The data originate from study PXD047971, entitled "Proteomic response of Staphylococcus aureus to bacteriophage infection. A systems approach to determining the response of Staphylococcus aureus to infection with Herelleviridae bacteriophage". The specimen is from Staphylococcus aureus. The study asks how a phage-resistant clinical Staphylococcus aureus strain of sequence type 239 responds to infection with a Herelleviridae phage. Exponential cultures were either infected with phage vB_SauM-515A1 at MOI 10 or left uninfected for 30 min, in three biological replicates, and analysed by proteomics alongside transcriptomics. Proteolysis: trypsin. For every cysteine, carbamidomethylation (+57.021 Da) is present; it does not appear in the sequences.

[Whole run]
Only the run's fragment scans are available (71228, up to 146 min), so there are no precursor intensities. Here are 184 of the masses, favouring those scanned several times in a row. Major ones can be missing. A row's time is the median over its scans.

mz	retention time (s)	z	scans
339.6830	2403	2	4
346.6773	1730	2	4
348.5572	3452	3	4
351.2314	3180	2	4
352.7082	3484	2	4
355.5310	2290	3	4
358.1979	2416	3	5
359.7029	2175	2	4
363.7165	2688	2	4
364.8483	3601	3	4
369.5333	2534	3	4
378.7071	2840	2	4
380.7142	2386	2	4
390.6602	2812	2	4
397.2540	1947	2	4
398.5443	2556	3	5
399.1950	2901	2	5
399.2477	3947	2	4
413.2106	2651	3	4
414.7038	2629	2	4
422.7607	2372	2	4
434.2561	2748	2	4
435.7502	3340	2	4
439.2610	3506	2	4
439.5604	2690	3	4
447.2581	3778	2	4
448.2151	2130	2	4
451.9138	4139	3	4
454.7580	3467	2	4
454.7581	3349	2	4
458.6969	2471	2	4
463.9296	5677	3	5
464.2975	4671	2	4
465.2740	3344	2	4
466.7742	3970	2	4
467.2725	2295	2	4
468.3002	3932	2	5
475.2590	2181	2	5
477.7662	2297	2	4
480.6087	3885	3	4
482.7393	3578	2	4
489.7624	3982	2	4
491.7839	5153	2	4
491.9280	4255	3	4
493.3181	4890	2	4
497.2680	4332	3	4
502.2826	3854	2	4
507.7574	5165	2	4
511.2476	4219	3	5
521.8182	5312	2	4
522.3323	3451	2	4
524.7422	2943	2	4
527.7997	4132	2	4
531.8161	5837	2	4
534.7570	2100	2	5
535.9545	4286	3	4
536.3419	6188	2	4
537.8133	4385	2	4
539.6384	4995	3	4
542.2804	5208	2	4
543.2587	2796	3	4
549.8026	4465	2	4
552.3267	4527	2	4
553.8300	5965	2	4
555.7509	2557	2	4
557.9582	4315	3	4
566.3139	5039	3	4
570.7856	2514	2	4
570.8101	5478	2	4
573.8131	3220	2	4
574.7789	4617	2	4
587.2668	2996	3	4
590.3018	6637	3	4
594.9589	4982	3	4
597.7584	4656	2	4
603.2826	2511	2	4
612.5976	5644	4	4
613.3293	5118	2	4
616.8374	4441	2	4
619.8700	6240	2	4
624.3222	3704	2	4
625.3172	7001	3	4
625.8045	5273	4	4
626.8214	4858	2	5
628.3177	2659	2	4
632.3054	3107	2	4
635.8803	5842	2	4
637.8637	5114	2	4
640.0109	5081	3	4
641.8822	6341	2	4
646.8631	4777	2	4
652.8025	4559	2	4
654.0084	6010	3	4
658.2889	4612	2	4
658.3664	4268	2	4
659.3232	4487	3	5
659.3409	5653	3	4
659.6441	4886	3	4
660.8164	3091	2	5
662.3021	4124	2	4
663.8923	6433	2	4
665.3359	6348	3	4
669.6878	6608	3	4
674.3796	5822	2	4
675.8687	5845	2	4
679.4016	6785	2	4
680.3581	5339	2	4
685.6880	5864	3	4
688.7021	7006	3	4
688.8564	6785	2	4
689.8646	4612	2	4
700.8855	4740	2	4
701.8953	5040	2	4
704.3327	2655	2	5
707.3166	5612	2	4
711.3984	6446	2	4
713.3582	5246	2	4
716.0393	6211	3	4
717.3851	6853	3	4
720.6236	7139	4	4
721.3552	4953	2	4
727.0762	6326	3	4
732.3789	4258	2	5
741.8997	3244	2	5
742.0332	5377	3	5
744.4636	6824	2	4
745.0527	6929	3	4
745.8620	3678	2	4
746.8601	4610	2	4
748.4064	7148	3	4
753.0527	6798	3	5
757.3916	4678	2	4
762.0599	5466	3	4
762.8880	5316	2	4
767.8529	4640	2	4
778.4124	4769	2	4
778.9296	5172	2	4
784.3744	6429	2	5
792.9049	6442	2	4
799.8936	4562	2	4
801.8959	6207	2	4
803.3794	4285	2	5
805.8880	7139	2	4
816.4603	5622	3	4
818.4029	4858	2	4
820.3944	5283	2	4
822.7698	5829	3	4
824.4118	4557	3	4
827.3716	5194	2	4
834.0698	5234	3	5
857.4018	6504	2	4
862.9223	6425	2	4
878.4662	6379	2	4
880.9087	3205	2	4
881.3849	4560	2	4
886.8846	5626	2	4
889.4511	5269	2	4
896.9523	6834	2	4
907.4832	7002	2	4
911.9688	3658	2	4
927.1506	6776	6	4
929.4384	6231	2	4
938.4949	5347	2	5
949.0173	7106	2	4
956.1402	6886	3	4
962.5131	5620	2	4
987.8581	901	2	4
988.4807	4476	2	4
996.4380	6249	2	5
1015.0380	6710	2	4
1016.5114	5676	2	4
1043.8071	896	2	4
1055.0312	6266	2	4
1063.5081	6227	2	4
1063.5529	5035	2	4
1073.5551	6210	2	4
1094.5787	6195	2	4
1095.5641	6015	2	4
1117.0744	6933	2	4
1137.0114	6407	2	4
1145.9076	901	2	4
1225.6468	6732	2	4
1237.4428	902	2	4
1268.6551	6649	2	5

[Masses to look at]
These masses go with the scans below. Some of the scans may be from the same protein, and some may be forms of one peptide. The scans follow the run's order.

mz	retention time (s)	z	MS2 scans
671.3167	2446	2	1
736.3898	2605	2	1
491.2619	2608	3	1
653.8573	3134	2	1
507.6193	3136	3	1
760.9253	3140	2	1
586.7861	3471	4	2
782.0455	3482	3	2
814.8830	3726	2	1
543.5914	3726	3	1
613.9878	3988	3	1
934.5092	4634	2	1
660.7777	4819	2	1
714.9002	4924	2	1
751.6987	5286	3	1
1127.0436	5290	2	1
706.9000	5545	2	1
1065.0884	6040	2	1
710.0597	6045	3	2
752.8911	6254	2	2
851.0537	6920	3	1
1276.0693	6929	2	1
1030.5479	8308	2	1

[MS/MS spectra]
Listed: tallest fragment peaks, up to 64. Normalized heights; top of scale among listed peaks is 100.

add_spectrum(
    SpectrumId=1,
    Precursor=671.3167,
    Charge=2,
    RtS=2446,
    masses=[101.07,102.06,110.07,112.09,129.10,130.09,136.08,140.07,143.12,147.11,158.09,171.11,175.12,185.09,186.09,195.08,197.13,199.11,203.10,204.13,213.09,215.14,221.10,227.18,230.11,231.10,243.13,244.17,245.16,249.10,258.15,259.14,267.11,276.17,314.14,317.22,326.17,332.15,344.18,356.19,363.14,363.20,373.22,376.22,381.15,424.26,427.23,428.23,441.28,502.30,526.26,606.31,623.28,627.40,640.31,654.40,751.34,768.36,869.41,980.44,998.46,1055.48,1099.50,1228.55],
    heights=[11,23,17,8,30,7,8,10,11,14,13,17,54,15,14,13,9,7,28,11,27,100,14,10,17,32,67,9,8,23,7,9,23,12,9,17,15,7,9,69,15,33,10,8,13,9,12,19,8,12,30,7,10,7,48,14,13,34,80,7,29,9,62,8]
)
Fragment ions: 175.12 (y1), 276.17 (y2), 363.20 (y3), 526.26 (y4), 640.31 (y5), 768.36 (y6), 869.41 (y7), 998.46 (y8), 1099.50 (y9), 1228.55 (y10), 243.13 (b2), 344.18 (b3), 158.09 (y1-NH3), 259.14 (y2-NH3), 623.28 (y5-NH3), 751.34 (y6-NH3), 980.44 (y8-H2O), 326.17 (b3-H2O), 215.14 (a2), 203.10 (internal ET-CO), 213.09 (internal ET-H2O), 230.11 (internal TQ), 231.10 (internal ET), 314.14 (internal TET-H2O), 332.15 (internal TET), 101.07 (Imm-Q), 102.06 (Imm-E), 112.09 (Imm-R-NH3), 136.08 (Imm-Y)
Putative peptide: LETETQNYSTR (very strong)
Source protein: Transcription termination factor Rho (rho_1, A0A133PU93)

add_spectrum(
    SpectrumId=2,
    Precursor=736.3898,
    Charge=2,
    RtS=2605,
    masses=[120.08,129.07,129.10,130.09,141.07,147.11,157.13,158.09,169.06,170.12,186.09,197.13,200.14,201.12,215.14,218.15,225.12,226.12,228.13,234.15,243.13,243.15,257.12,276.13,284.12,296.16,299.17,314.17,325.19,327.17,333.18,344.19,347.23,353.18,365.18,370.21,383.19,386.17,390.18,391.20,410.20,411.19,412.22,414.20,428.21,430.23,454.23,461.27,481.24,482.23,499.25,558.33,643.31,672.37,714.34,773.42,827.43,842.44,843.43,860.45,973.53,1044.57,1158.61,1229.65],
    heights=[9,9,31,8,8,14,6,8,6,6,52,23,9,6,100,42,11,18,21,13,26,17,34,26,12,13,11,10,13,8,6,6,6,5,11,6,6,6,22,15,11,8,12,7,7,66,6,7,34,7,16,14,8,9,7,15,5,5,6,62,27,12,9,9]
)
Fragment ions: 147.11 (y1), 218.15 (y2), 333.18 (y3), 430.23 (y4), 558.33 (y5), 672.37 (y6), 773.42 (y7), 860.45 (y8), 973.53 (y9), 1044.57 (y10), 1158.61 (y11), 1229.65 (y12), 243.13 (b2), 314.17 (b3), 428.21 (b4), 499.25 (b5), 129.10 (y1-H2O), 130.09 (y1-NH3), 200.14 (y2-H2O), 201.12 (y2-NH3), 412.22 (y4-H2O), 842.44 (y8-H2O), 843.43 (y8-NH3), 225.12 (b2-H2O), 296.16 (b3-H2O), 410.20 (b4-H2O), 411.19 (b4-NH3), 481.24 (b5-H2O), 482.23 (b5-NH3), 215.14 (a2), 158.09 (internal AN-CO), 186.09 (internal AN), 243.15 (internal NK), 257.12 (internal ANA), 284.12 (internal PDA), 299.17 (internal IAN), 344.19 (internal TNK), 370.21 (internal IANA)
Putative peptide: EIANAISTNKPDAK (very strong)
Source protein: Transcription termination factor Rho (rho_1, A0A133PU93)

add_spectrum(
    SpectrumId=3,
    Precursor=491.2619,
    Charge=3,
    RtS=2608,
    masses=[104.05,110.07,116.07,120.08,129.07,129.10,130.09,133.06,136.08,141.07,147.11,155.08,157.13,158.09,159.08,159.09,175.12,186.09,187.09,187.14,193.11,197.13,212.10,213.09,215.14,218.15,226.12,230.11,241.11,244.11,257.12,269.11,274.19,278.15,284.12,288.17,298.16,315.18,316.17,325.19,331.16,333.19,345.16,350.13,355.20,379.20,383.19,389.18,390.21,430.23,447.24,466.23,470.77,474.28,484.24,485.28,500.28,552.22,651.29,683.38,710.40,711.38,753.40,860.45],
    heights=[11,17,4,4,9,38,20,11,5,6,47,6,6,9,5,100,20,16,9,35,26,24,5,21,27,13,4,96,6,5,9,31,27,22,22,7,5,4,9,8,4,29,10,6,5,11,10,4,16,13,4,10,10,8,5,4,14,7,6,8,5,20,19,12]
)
Same neutral mass as scan 2, at another charge and at about the same time. Recurring here: scan 2's y1, y2, y4 and y8.
Fragment ions: 147.11 (y1), 218.15 (y2), 430.23 (y4), 860.45 (y8), 129.10 (y1-H2O), 130.09 (y1-NH3), 215.14 (a2)
Putative peptide: EIANAISTNKPDAK (strong)
Source protein: Transcription termination factor Rho (rho_1, A0A133PU93)

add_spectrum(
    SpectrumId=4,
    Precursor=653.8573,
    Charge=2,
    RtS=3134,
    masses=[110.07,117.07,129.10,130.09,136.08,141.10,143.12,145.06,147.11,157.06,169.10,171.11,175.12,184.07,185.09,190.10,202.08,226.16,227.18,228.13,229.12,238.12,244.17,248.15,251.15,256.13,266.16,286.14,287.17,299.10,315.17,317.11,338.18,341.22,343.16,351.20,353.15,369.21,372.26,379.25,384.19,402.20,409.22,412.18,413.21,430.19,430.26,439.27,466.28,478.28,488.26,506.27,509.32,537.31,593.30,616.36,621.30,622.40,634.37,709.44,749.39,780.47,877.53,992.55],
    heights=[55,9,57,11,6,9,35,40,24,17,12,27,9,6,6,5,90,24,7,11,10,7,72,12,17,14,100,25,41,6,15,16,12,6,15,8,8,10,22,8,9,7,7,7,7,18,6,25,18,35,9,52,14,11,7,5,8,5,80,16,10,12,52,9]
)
Fragment ions: 147.11 (y1), 244.17 (y2), 372.26 (y3), 509.32 (y4), 622.40 (y5), 709.44 (y6), 780.47 (y7), 877.53 (y8), 439.27 (y8 2+), 992.55 (y9), 145.06 (b2), 202.08 (b3), 315.17 (b4), 430.19 (b5), 129.10 (y1-H2O), 130.09 (y1-NH3), 226.16 (y2-H2O), 430.26 (y8-H2O 2+), 184.07 (b3-H2O), 412.18 (b5-H2O), 117.07 (a2), 287.17 (a4), 402.20 (a5), 228.13 (internal GGL), 238.12 (internal PAS-H2O), 256.13 (internal PAS), 286.14 (internal GLD), 338.18 (internal SLH), 343.16 (internal GGLD), 369.21 (internal PASL), 379.25 (internal LHK), 409.22 (internal ASLH), 466.28 (internal SLHK), 506.27 (internal PASLH), 634.37 (internal PASLHK), 110.07 (Imm-H)
Putative peptide: SGGLDPASLHKPK (very strong)
Source protein: Transcription termination factor Rho (rho_1, A0A133PU93)

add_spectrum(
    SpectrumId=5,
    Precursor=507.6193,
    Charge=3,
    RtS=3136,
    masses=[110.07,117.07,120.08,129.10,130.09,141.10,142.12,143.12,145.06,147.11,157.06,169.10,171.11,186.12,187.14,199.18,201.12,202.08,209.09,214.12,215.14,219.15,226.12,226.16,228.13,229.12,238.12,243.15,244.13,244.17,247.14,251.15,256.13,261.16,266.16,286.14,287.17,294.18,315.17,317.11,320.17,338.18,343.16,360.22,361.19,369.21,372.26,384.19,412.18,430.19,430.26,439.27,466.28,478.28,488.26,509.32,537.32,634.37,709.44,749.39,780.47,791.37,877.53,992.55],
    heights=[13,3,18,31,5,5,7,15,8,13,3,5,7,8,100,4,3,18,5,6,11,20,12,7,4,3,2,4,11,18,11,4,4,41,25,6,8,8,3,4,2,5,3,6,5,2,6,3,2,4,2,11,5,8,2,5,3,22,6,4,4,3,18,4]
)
Against scan 4, this peptide measures about 214.14 Da heavier. The peaks in common include scan 4's y2, y3, y4, y6, y7, y8, y8 2+ and y9.
Fragment ions: 147.11 (y1), 244.17 (y2), 372.26 (y3), 509.32 (y4), 709.44 (y6), 780.47 (y7), 877.53 (y8), 439.27 (y8 2+), 992.55 (y9), 215.14 (b2), 129.10 (y1-H2O), 130.09 (y1-NH3), 226.16 (y2-H2O), 430.26 (y8-H2O 2+), 187.14 (a2), 202.08 (internal SGG), 228.13 (internal GGL), 238.12 (internal PAS-H2O), 256.13 (internal PAS), 286.14 (internal GLD), 315.17 (internal LSGG), 320.17 (internal SLH-H2O), 338.18 (internal SLH), 343.16 (internal GGLD), 369.21 (internal PASL), 466.28 (internal SLHK), 634.37 (internal PASLHK), 110.07 (Imm-H)
Putative peptide: TLSGGLDPASLHKPK (very strong)
Source protein: Transcription termination factor Rho (rho_1, A0A133PU93)

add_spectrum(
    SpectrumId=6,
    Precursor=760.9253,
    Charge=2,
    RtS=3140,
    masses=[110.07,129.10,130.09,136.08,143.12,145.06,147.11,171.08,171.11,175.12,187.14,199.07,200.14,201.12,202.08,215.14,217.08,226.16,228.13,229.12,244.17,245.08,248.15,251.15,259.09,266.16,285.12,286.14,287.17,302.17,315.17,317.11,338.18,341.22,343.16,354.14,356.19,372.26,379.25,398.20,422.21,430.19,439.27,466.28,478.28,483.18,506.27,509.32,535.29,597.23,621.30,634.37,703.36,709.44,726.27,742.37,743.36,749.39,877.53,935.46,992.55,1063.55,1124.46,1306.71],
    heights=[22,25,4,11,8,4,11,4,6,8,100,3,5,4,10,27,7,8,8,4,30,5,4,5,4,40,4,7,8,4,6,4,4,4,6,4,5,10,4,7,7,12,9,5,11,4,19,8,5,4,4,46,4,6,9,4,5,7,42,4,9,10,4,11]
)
The same neutral mass as scan 5, in a different charge state and at about the same time. The peaks in common include scan 5's y1, y2, y3, y4, y6, y8, y8 2+ and y9.
Fragment ions: 147.11 (y1), 244.17 (y2), 372.26 (y3), 509.32 (y4), 709.44 (y6), 877.53 (y8), 439.27 (y8 2+), 992.55 (y9), 1306.71 (y13), 215.14 (b2), 302.17 (b3), 129.10 (y1-H2O), 130.09 (y1-NH3), 226.16 (y2-H2O), 398.20 (b5-H2O), 187.14 (a2), 143.12 (internal GL-CO), 145.06 (internal SG), 171.11 (internal GL), 201.12 (internal LS), 202.08 (internal SGG), 228.13 (internal GGL), 229.12 (internal LD), 251.15 (internal LH), 266.16 (internal HK), 286.14 (internal GLD), 315.17 (internal LSGG), 338.18 (internal SLH), 343.16 (internal GGLD), 379.25 (internal LHK), 466.28 (internal SLHK), 506.27 (internal PASLH), 634.37 (internal PASLHK), 110.07 (Imm-H)
Putative peptide: TLSGGLDPASLHKPK (very strong)
Source protein: Transcription termination factor Rho (rho_1, A0A133PU93)

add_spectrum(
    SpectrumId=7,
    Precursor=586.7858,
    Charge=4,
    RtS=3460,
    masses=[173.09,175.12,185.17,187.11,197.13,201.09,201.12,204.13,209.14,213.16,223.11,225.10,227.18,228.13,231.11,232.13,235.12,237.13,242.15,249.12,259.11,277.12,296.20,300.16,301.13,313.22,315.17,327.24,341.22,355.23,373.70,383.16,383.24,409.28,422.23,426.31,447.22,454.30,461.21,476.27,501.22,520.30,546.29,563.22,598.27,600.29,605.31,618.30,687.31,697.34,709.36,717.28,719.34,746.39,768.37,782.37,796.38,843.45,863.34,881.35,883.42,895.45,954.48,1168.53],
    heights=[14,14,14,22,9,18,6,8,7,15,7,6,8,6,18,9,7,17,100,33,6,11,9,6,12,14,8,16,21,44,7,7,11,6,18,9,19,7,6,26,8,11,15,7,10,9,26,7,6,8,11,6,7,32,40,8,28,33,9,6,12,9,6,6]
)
Fragment ions: 383.24 (y3), 520.30 (y4), 746.39 (y6), 373.70 (y6 2+), 843.45 (y7), 422.23 (y7 2+), 187.11 (b2), 954.48 (y8-H2O)
Putative peptide: SVEAAEVVHSTFDEPPEHHVK (strong)
Source protein: Transcription termination factor Rho (rho_1, A0A133PU93)

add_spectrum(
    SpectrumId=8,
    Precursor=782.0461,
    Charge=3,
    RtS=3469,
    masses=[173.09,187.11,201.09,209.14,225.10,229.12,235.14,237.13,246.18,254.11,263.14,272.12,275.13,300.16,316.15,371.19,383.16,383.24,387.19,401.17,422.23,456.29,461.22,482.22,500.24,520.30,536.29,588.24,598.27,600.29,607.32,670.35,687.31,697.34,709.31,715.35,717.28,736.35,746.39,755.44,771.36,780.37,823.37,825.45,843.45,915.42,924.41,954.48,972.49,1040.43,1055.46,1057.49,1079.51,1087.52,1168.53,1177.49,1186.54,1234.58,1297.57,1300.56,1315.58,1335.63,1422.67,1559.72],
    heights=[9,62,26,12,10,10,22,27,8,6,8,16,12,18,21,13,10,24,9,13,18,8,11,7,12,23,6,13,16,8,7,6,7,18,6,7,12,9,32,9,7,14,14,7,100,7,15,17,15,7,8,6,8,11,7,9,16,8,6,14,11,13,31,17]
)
The same neutral mass as scan 7, at another charge and at about the same time. The peaks in common include scan 7's b2, y3, y4, y6, y7 and y7 2+.
Fragment ions: 246.18 (y2), 383.24 (y3), 520.30 (y4), 746.39 (y6), 843.45 (y7), 422.23 (y7 2+), 972.49 (y8), 1087.52 (y9), 1234.58 (y10), 1335.63 (y11), 1422.67 (y12), 1559.72 (y13), 780.37 (y13 2+), 1079.51 (y19 2+), 187.11 (b2), 316.15 (b3), 387.19 (b4), 954.48 (y8-H2O), 771.36 (y13-H2O 2+), 173.09 (internal EA-CO), 201.09 (internal EA), 209.14 (internal VH-CO), 225.10 (internal HS), 229.12 (internal VE), 237.13 (internal VH), 254.11 (internal EAA-H2O), 272.12 (internal EAA), 275.13 (internal HH), 300.16 (internal VEA), 371.19 (internal VEAA), 401.17 (internal EAAE), 461.22 (internal PPEH), 598.27 (internal PPEHH), 600.29 (internal PEHHV), 697.34 (internal PPEHHV)
Putative peptide: SVEAAEVVHSTFDEPPEHHVK (very strong)
Source protein: Transcription termination factor Rho (rho_1, A0A133PU93)

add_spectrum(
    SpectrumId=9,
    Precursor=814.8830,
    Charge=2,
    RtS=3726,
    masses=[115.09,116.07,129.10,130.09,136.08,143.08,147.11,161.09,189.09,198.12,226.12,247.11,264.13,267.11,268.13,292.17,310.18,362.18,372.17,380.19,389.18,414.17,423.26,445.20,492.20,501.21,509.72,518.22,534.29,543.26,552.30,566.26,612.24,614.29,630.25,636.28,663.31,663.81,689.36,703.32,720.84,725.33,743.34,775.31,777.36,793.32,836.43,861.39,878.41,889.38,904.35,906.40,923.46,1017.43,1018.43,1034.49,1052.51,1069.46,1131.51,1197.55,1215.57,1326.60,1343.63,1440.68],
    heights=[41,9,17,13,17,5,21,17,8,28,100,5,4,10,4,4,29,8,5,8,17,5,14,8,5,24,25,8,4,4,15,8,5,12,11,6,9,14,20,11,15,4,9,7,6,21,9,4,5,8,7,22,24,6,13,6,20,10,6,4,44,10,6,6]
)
Fragment ions: 147.11 (y1), 310.18 (y2), 423.26 (y3), 552.30 (y4), 689.36 (y5), 836.43 (y6), 923.46 (y7), 1052.51 (y8), 1215.57 (y9), 1343.63 (y10), 1440.68 (y11), 720.84 (y11 2+), 189.09 (b2), 129.10 (y1-H2O), 130.09 (y1-NH3), 292.17 (y2-H2O), 534.29 (y4-H2O), 1034.49 (y8-H2O), 1197.55 (y9-H2O), 1326.60 (y10-NH3), 663.31 (y10-H2O 2+), 663.81 (y10-NH3 2+), 268.13 (b3-H2O), 161.09 (a2), 362.18 (internal HEL-H2O), 372.17 (internal SFH), 380.19 (internal HEL), 389.18 (internal PQY), 501.21 (internal ESFH), 518.22 (internal PQYE), 543.26 (internal HELY), 136.08 (Imm-Y)
Putative peptide: TSPQYESFHELYK (very strong)
Source protein: Transcription termination factor Rho (rho_1, A0A133PU93)

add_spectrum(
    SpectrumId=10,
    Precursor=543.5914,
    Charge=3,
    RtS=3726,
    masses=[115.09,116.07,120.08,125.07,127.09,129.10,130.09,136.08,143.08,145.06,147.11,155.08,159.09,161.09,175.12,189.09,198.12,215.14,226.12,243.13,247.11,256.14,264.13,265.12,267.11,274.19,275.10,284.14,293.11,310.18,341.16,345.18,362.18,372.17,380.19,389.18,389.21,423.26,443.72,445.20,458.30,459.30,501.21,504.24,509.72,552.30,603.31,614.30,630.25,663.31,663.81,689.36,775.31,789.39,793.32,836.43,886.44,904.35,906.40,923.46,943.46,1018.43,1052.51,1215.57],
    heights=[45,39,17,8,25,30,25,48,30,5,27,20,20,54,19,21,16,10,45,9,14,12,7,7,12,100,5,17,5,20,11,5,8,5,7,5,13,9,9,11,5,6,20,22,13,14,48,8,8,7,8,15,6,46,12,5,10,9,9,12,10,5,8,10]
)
The same neutral mass as scan 9, at another charge and at about the same time. Recurring here: that scan's y2, y3, y4, y5, y6, y7, y8 and y9.
Fragment ions: 147.11 (y1), 310.18 (y2), 423.26 (y3), 552.30 (y4), 689.36 (y5), 345.18 (y5 2+), 836.43 (y6), 923.46 (y7), 1052.51 (y8), 1215.57 (y9), 189.09 (b2), 129.10 (y1-H2O), 130.09 (y1-NH3), 663.31 (y10-H2O 2+), 663.81 (y10-NH3 2+), 161.09 (a2), 362.18 (internal HEL-H2O), 372.17 (internal SFH), 380.19 (internal HEL), 389.18 (internal PQY), 501.21 (internal ESFH), 120.08 (Imm-F), 136.08 (Imm-Y)
Putative peptide: TSPQYESFHELYK (very strong)
Source protein: Transcription termination factor Rho (rho_1, A0A133PU93)

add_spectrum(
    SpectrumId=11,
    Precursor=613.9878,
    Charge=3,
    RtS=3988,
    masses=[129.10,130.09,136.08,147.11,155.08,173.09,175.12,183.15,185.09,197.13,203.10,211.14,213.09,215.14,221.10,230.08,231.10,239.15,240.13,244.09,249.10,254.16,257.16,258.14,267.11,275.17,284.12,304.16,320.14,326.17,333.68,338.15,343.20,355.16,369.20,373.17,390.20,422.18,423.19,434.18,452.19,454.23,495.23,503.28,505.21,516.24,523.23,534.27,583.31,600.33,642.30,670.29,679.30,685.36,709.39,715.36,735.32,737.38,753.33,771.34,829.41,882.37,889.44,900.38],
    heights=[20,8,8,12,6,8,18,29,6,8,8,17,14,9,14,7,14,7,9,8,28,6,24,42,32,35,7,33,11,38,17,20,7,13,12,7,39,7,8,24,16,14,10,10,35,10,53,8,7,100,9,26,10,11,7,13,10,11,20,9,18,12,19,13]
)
Fragment ions: 175.12 (y1), 304.16 (y2), 516.24 (y4), 679.30 (y5), 889.44 (y7), 254.16 (b2), 333.68 (b5 2+), 737.38 (b6), 369.20 (b6 2+), 709.39 (a6), 136.08 (Imm-Y)
Putative peptide: RPHFQALTPLYPDER (strong)
Source protein: Transcription termination factor Rho (rho_1, A0A133PU93)
Looks chimeric with: EHANAFTELNDPIDQK, charge 3, m/z 614.63; its peaks: 147.11 (y1), 267.11 (b2), 275.17 (y2), 338.15 (b3), 390.20 (y3), 452.19 (b4), 503.28 (y4), 523.23 (b5), 600.33 (y5), 670.29 (b6), 715.36 (y6), 771.34 (b7), 829.41 (y7), 900.38 (b8)

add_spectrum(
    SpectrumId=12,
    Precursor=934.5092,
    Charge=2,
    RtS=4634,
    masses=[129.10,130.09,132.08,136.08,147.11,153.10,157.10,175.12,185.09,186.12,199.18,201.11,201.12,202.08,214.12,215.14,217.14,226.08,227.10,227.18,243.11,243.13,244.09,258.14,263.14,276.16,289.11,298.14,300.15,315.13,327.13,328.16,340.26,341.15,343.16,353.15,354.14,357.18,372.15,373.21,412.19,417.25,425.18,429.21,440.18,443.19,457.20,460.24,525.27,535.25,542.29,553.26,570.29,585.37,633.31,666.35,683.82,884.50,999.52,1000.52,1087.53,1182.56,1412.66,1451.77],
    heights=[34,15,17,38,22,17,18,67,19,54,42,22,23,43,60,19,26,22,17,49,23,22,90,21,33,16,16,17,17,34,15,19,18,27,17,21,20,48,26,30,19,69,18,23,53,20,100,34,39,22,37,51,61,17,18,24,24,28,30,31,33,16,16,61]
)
Fragment ions: 175.12 (y1), 417.25 (y3), 1087.53 (y9), 227.18 (b2), 340.26 (b3), 1451.77 (b13), 1412.66 (y12-NH3), 199.18 (a2)
Putative peptide: ILLVGERPEEVTDLER (strong)
Source protein: Transcription termination factor Rho (rho_1, A0A133PU93)

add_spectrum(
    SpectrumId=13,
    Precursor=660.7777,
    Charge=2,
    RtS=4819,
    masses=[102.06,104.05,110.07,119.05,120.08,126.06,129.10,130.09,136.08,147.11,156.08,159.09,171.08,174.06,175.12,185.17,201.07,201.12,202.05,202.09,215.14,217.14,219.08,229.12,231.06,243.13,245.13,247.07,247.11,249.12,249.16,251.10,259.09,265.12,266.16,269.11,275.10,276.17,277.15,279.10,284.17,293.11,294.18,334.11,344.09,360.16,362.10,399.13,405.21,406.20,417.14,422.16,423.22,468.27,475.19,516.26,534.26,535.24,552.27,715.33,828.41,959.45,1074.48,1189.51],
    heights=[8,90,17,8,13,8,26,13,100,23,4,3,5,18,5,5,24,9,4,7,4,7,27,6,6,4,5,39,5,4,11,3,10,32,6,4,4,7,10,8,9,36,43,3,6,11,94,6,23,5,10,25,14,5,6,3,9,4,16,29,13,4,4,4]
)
Fragment ions: 147.11 (y1), 294.18 (y2), 423.22 (y3), 552.27 (y4), 715.33 (y5), 828.41 (y6), 959.45 (y7), 1074.48 (y8), 1189.51 (y9), 247.07 (b2), 362.10 (b3), 129.10 (y1-H2O), 130.09 (y1-NH3), 276.17 (y2-H2O), 277.15 (y2-NH3), 405.21 (y3-H2O), 406.20 (y3-NH3), 534.26 (y4-H2O), 535.24 (y4-NH3), 344.09 (b3-H2O), 219.08 (a2), 334.11 (a3), 217.14 (internal MI-CO), 231.06 (internal DD), 245.13 (internal MI), 259.09 (internal EE), 265.12 (internal YE-CO), 275.10 (internal YE-H2O), 293.11 (internal YE), 360.16 (internal DMI), 422.16 (internal YEE), 475.19 (internal DDMI), 102.06 (Imm-E), 104.05 (Imm-M), 120.08 (Imm-F), 136.08 (Imm-Y)
Putative peptide: MDDMIYEEFK (very strong)
Source protein: Transcription termination factor Rho (rho_1, A0A133PU93)

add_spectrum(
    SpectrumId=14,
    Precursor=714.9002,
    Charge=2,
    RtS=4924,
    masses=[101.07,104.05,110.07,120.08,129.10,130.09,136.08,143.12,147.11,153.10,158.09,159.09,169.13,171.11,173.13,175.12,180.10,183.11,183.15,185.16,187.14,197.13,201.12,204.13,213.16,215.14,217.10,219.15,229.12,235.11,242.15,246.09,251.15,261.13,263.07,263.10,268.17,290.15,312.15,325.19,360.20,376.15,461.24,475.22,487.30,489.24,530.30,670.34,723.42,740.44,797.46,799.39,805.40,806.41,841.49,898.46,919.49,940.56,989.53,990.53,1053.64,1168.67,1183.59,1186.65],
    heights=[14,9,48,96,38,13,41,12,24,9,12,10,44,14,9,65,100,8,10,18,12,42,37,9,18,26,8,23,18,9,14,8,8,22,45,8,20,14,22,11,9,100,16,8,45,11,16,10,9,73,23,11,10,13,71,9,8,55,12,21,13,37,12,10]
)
Fragment ions: 175.12 (y1), 360.20 (y3), 530.30 (y5), 740.44 (y7), 841.49 (y8), 940.56 (y9), 1053.64 (y10), 1168.67 (y11), 261.13 (b2), 376.15 (b3), 489.24 (b4), 158.09 (y1-NH3), 723.42 (y7-NH3), 197.13 (b2-CH4SO), 312.15 (b3-CH4SO), 461.24 (a4), 268.17 (internal PIG), 475.22 (internal M[+15.9949]DLV), 101.07 (Imm-Q), 104.05 (Imm-M)
Putative peptide: IM[+15.9949]DLVTPIGLGQR (very strong)
Source protein: Transcription termination factor Rho (rho_1, A0A133PU93)

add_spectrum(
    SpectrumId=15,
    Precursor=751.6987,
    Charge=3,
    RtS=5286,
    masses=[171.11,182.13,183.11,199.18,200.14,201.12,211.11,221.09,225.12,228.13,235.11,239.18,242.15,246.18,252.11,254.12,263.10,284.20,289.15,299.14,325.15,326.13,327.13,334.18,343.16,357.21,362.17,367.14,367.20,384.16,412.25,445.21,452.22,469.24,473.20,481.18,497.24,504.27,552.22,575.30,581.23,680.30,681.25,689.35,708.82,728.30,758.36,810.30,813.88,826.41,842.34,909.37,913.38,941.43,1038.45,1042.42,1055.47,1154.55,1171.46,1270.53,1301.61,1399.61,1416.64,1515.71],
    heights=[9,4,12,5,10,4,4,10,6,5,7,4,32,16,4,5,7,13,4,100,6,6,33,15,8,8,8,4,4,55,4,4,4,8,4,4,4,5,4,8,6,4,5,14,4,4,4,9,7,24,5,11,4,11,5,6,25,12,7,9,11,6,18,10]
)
Fragment ions: 246.18 (y2), 504.27 (y4), 575.30 (y5), 689.35 (y6), 826.41 (y7), 941.43 (y8), 1055.47 (y9), 1154.55 (y10), 1301.61 (y11), 1416.64 (y12), 708.82 (y12 2+), 1515.71 (y13), 758.36 (y13 2+), 327.13 (b2), 384.16 (b3), 497.24 (b4), 357.21 (y3-H2O), 1038.45 (y9-NH3), 1399.61 (y12-NH3), 813.88 (y14-NH3 2+), 299.14 (a2), 469.24 (a4), 171.11 (internal GL), 200.14 (internal QV-CO), 221.09 (internal YG), 228.13 (internal QV), 235.11 (internal DF-CO), 242.15 (internal LQ), 252.11 (internal HN), 263.10 (internal DF), 284.20 (internal GLL), 334.18 (internal YGL), 343.16 (internal QVD), 362.17 (internal VDF), 367.14 (internal NDH), 412.25 (internal GLLQ), 481.18 (internal NDHN)
Putative peptide: YYGLLQVDFVNDHNAEEVK (very strong)
Source protein: Transcription termination factor Rho (rho_1, A0A133PU93)

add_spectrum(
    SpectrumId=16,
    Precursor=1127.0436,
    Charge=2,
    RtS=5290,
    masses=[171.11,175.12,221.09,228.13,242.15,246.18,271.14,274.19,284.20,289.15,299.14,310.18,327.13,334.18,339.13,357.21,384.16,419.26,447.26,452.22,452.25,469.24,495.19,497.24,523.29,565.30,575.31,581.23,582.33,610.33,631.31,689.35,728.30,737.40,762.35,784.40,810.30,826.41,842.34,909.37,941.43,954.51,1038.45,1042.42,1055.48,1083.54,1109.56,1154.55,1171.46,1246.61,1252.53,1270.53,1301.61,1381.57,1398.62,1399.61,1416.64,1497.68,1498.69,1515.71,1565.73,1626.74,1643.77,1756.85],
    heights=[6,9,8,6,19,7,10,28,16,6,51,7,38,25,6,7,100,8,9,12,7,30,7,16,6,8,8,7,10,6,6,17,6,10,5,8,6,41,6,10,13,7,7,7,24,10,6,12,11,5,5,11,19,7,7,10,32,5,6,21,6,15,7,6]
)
The same neutral mass as scan 15, in a different charge state and at about the same time. Recurring here: scan 15's y6, y7, y8, y9, y10, y11, y12 and y13.
Fragment ions: 246.18 (y2), 575.31 (y5), 689.35 (y6), 826.41 (y7), 941.43 (y8), 1055.48 (y9), 1154.55 (y10), 1301.61 (y11), 1416.64 (y12), 1515.71 (y13), 1643.77 (y14), 1756.85 (y15), 327.13 (b2), 384.16 (b3), 497.24 (b4), 610.33 (b5), 357.21 (y3-H2O), 1038.45 (y9-NH3), 1399.61 (y12-NH3), 1498.69 (y13-NH3), 1626.74 (y14-NH3), 299.14 (a2), 469.24 (a4), 582.33 (a5), 171.11 (internal GL), 221.09 (internal YG), 228.13 (internal QV), 242.15 (internal LQ), 284.20 (internal GLL), 334.18 (internal YGL), 447.26 (internal YGLL)
Putative peptide: YYGLLQVDFVNDHNAEEVK (very strong)
Source protein: Transcription termination factor Rho (rho_1, A0A133PU93)

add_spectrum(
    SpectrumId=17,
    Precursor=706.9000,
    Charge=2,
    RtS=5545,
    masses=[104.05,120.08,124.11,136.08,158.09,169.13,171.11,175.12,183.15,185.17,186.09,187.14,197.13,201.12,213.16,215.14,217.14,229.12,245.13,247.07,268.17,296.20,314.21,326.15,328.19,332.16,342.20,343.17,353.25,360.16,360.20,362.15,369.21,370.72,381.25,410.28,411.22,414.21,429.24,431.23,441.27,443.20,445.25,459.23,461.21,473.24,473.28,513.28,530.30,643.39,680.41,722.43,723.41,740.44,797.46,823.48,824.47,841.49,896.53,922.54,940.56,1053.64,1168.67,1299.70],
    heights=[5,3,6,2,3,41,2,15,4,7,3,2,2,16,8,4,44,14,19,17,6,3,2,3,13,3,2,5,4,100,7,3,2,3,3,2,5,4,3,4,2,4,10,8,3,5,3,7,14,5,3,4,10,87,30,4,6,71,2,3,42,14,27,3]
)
Against scan 14, the neutral mass is about 16.00 Da lighter. Shared peaks include scan 14's y1, y3, y5, y7, y8, y9, y10 and y11. Moved by the same mass: scan 14's b2 to 245.13, b3 to 360.16, b4 to 473.24.
Fragment ions: 175.12 (y1), 360.20 (y3), 473.28 (y4), 530.30 (y5), 643.39 (y6), 740.44 (y7), 370.72 (y7 2+), 841.49 (y8), 940.56 (y9), 1053.64 (y10), 1168.67 (y11), 1299.70 (y12), 245.13 (b2), 360.16 (b3), 473.24 (b4), 158.09 (y1-NH3), 343.17 (y3-NH3), 513.28 (y5-NH3), 723.41 (y7-NH3), 823.48 (y8-H2O), 824.47 (y8-NH3), 922.54 (y9-H2O), 217.14 (a2), 332.16 (a3), 445.25 (a4), 171.11 (internal IG), 185.17 (internal LV-CO), 186.09 (internal GQ), 201.12 (internal VT), 213.16 (internal LV), 229.12 (internal DL), 247.07 (internal MD), 268.17 (internal PIG), 296.20 (internal LVT-H2O), 314.21 (internal LVT), 328.19 (internal DLV), 369.21 (internal TPIG), 381.25 (internal PIGL), 429.24 (internal DLVT), 459.23 (internal MDLV), 104.05 (Imm-M)
Putative peptide: IMDLVTPIGLGQR (very strong)
Source protein: Transcription termination factor Rho (rho_1, A0A133PU93)

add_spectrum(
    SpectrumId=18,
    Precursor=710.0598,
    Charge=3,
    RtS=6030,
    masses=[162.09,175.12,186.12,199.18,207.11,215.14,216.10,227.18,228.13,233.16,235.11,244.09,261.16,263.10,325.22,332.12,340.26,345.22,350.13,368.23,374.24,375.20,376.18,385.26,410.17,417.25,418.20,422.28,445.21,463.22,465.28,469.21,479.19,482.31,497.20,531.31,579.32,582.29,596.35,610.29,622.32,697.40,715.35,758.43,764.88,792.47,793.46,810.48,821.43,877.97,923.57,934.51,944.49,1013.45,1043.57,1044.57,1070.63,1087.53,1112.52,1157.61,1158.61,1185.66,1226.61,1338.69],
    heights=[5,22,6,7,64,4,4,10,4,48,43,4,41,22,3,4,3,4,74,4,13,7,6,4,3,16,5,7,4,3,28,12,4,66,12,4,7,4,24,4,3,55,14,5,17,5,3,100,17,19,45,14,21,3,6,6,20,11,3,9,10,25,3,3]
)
Compared with scan 12, the neutral mass is about 260.15 Da heavier. Shared peaks include scan 12's y1, y3 and y9.
Fragment ions: 175.12 (y1), 417.25 (y3), 1087.53 (y9), 622.32 (y10 2+), 715.35 (y12 2+), 764.88 (y13 2+), 821.43 (y14 2+), 877.97 (y15 2+), 934.51 (y16 2+), 261.16 (b2), 374.24 (b3), 233.16 (a2), 340.26 (internal ILL)
Putative peptide: LFILLVGERPEEVTDLER (very strong)
Source protein: Transcription termination factor Rho (rho_1, A0A133PU93)
Looks chimeric with: FLNVGENLWGLR, charge 2, m/z 709.38; its peaks: 345.22 (y3), 375.20 (b3), 531.31 (y4), 758.43 (y6), 944.49 (y8), 1043.57 (y9), 1157.61 (y10)

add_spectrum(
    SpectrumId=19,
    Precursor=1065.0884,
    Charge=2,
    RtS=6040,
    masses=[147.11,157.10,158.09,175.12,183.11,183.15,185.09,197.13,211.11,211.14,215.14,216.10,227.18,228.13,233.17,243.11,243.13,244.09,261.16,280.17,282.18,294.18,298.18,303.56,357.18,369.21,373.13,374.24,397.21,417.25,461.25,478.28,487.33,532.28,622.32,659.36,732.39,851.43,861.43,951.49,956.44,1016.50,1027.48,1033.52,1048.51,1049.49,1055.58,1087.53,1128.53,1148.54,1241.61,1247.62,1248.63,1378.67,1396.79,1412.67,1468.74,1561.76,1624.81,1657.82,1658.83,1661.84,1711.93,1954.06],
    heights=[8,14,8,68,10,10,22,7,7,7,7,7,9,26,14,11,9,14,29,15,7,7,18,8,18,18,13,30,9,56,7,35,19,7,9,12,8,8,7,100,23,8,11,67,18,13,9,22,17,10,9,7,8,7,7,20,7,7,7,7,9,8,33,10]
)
Fragment ions: 175.12 (y1), 417.25 (y3), 532.28 (y4), 732.39 (y6), 861.43 (y7), 1087.53 (y9), 622.32 (y10 2+), 261.16 (b2), 374.24 (b3), 487.33 (b4), 1396.79 (b12), 1711.93 (b15), 1954.06 (b17), 158.09 (y1-NH3), 1412.67 (y12-NH3), 1624.81 (y14-NH3), 233.17 (a2), 1055.58 (precursor-H2O 2+)
Putative peptide: LFILLVGERPEEVTDLER via the M+1 peak (very strong)
Source protein: Transcription termination factor Rho (rho_1, A0A133PU93)

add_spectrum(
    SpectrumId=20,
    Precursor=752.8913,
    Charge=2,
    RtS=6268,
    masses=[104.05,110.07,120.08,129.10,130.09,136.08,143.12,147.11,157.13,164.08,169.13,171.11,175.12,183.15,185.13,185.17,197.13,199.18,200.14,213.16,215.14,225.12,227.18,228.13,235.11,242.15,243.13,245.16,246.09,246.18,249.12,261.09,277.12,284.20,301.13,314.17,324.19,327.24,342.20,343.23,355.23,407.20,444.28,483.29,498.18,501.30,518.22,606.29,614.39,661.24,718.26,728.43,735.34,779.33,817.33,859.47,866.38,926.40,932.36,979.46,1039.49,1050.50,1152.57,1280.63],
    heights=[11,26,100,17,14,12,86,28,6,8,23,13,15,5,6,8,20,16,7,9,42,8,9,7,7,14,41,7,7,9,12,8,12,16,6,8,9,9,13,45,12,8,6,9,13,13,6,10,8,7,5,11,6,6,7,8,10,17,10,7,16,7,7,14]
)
Fragment ions: 147.11 (y1), 407.20 (y3), 606.29 (y5), 735.34 (y6), 866.38 (y7), 979.46 (y8), 1050.50 (y9), 243.13 (b2), 342.20 (b3), 129.10 (y1-H2O), 130.09 (y1-NH3), 518.22 (y4-NH3), 225.12 (b2-H2O), 324.19 (b3-H2O), 215.14 (a2), 284.20 (internal VLA), 104.05 (Imm-M)
Putative peptide: ELVLAIMEAQMEK (very strong)
Source protein: Transcription termination factor Rho (rho_1, A0A133PU93)

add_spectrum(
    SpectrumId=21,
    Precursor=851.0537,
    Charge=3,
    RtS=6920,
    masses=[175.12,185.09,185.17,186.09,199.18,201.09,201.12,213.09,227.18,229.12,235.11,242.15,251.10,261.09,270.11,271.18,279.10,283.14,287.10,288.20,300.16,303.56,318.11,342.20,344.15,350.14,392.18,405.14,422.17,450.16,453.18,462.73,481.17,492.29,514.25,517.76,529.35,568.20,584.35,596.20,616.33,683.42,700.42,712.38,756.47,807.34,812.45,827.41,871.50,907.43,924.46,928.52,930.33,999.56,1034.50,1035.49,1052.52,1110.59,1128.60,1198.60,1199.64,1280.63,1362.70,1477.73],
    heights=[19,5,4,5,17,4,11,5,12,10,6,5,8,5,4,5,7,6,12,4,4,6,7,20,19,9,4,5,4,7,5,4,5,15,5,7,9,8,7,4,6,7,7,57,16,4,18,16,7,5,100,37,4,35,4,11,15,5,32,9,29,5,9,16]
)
Fragment ions: 175.12 (y1), 288.20 (y2), 492.29 (y4), 712.38 (y6), 827.41 (y7), 924.46 (y8), 462.73 (y8 2+), 1052.52 (y9), 1280.63 (y11), 287.10 (b3), 450.16 (b4), 930.33 (b8), 271.18 (y2-NH3), 907.43 (y8-NH3), 1034.50 (y9-H2O), 1035.49 (y9-NH3), 517.76 (y9-H2O 2+), 596.20 (b5-NH3), 422.17 (a4), 270.11 (internal PDG), 300.16 (internal EGI), 318.11 (internal MEG), 342.20 (internal ILD), 344.15 (internal LDD), 481.17 (internal YMEG)
Putative peptide: DGNYYMEGILDDIQPDGYGFLR (very strong)
Source protein: Transcription termination factor Rho (rho_1, A0A133PU93)

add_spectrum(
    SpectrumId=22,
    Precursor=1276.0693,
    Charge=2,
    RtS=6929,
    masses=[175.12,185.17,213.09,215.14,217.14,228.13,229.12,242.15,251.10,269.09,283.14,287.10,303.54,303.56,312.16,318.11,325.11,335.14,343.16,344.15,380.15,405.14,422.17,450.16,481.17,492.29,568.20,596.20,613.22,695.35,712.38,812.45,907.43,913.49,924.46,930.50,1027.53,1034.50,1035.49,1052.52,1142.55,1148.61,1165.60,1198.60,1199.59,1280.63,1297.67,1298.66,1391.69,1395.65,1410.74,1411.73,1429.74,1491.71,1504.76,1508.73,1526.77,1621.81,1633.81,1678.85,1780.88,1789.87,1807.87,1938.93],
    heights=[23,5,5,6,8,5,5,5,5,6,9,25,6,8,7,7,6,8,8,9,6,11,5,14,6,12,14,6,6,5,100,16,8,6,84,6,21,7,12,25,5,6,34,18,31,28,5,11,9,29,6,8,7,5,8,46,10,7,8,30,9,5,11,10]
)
The same neutral mass as scan 21, at another charge and at about the same time. Shared peaks include scan 21's b3, b4, y1, y4, y6, y8, y9 and y11.
Fragment ions: 175.12 (y1), 492.29 (y4), 712.38 (y6), 924.46 (y8), 1052.52 (y9), 1165.60 (y10), 1280.63 (y11), 1395.65 (y12), 1508.73 (y13), 1621.81 (y14), 1678.85 (y15), 1807.87 (y16), 1938.93 (y17), 287.10 (b3), 450.16 (b4), 613.22 (b5), 695.35 (y6-NH3), 907.43 (y8-NH3), 1034.50 (y9-H2O), 1035.49 (y9-NH3), 1491.71 (y13-NH3), 1789.87 (y16-H2O), 269.09 (b3-H2O), 596.20 (b5-NH3), 422.17 (a4), 213.09 (internal PD), 229.12 (internal LD), 242.15 (internal IQ), 318.11 (internal MEG), 335.14 (internal GNY), 344.15 (internal LDD), 481.17 (internal YMEG)
Putative peptide: DGNYYMEGILDDIQPDGYGFLR (strong)
Source protein: Transcription termination factor Rho (rho_1, A0A133PU93)

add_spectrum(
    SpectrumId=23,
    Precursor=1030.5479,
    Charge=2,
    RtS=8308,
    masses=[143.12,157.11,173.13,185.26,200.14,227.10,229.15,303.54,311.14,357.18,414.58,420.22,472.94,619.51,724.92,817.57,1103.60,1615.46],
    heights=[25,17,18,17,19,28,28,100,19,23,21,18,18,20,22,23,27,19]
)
Fragment ions: 420.22 (y4), 1103.60 (y11), 357.18 (b3), 200.14 (a2)
Putative peptide: NIEAGGSLTILATALVDTGSR via the M+1 peak (very weak); or N[+0.9840]IEAGGSLTILATALVDTGSR (very weak)
Source protein: Transcription termination factor Rho (rho_1, A0A133PU93), if the peptide is right

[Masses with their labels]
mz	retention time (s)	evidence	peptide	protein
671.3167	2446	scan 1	LETETQNYSTR	Transcription termination factor Rho (A0A133PU93)
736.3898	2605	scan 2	EIANAISTNKPDAK	Transcription termination factor Rho (A0A133PU93)
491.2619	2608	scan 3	EIANAISTNKPDAK	Transcription termination factor Rho (A0A133PU93)
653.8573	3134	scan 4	SGGLDPASLHKPK	Transcription termination factor Rho (A0A133PU93)
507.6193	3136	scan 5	TLSGGLDPASLHKPK	Transcription termination factor Rho (A0A133PU93)
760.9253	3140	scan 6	TLSGGLDPASLHKPK	Transcription termination factor Rho (A0A133PU93)
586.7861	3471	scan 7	SVEAAEVVHSTFDEPPEHHVK	Transcription termination factor Rho (A0A133PU93)
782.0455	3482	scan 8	SVEAAEVVHSTFDEPPEHHVK	Transcription termination factor Rho (A0A133PU93)
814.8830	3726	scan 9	TSPQYESFHELYK	Transcription termination factor Rho (A0A133PU93)
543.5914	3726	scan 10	TSPQYESFHELYK	Transcription termination factor Rho (A0A133PU93)
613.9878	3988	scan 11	RPHFQALTPLYPDER	Transcription termination factor Rho (A0A133PU93)
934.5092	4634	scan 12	ILLVGERPEEVTDLER	Transcription termination factor Rho (A0A133PU93)
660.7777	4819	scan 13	MDDMIYEEFK	Transcription termination factor Rho (A0A133PU93)
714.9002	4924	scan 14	IM[+15.9949]DLVTPIGLGQR	Transcription termination factor Rho (A0A133PU93)
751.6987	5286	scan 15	YYGLLQVDFVNDHNAEEVK	Transcription termination factor Rho (A0A133PU93)
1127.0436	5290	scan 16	YYGLLQVDFVNDHNAEEVK	Transcription termination factor Rho (A0A133PU93)
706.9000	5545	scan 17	IMDLVTPIGLGQR	Transcription termination factor Rho (A0A133PU93)
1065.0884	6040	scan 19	LFILLVGERPEEVTDLER via the M+1 peak	Transcription termination factor Rho (A0A133PU93)
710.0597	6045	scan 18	LFILLVGERPEEVTDLER	Transcription termination factor Rho (A0A133PU93)
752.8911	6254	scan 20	ELVLAIMEAQMEK	Transcription termination factor Rho (A0A133PU93)
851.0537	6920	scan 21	DGNYYMEGILDDIQPDGYGFLR	Transcription termination factor Rho (A0A133PU93)
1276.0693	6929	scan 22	DGNYYMEGILDDIQPDGYGFLR	Transcription termination factor Rho (A0A133PU93)
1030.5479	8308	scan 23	NIEAGGSLTILATALVDTGSR via the M+1 peak (only a guess)	Transcription termination factor Rho (A0A133PU93), if the peptide is right

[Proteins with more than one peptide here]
- Scans 1, 2, 3, 4, 5, 6, 7, 8, 9, 10, 11, 12, 13, 14, 15, 16, 17, 18, 19, 20, 21 and 22: 14 peptides of Transcription termination factor Rho (rho_1, A0A133PU93). These scans cover residues 12-24, 50-84, 126-144, 146-160, 163-186, 203-255, 298-312 and 341-350 of its 443 residues. Scan 23 may belong here too.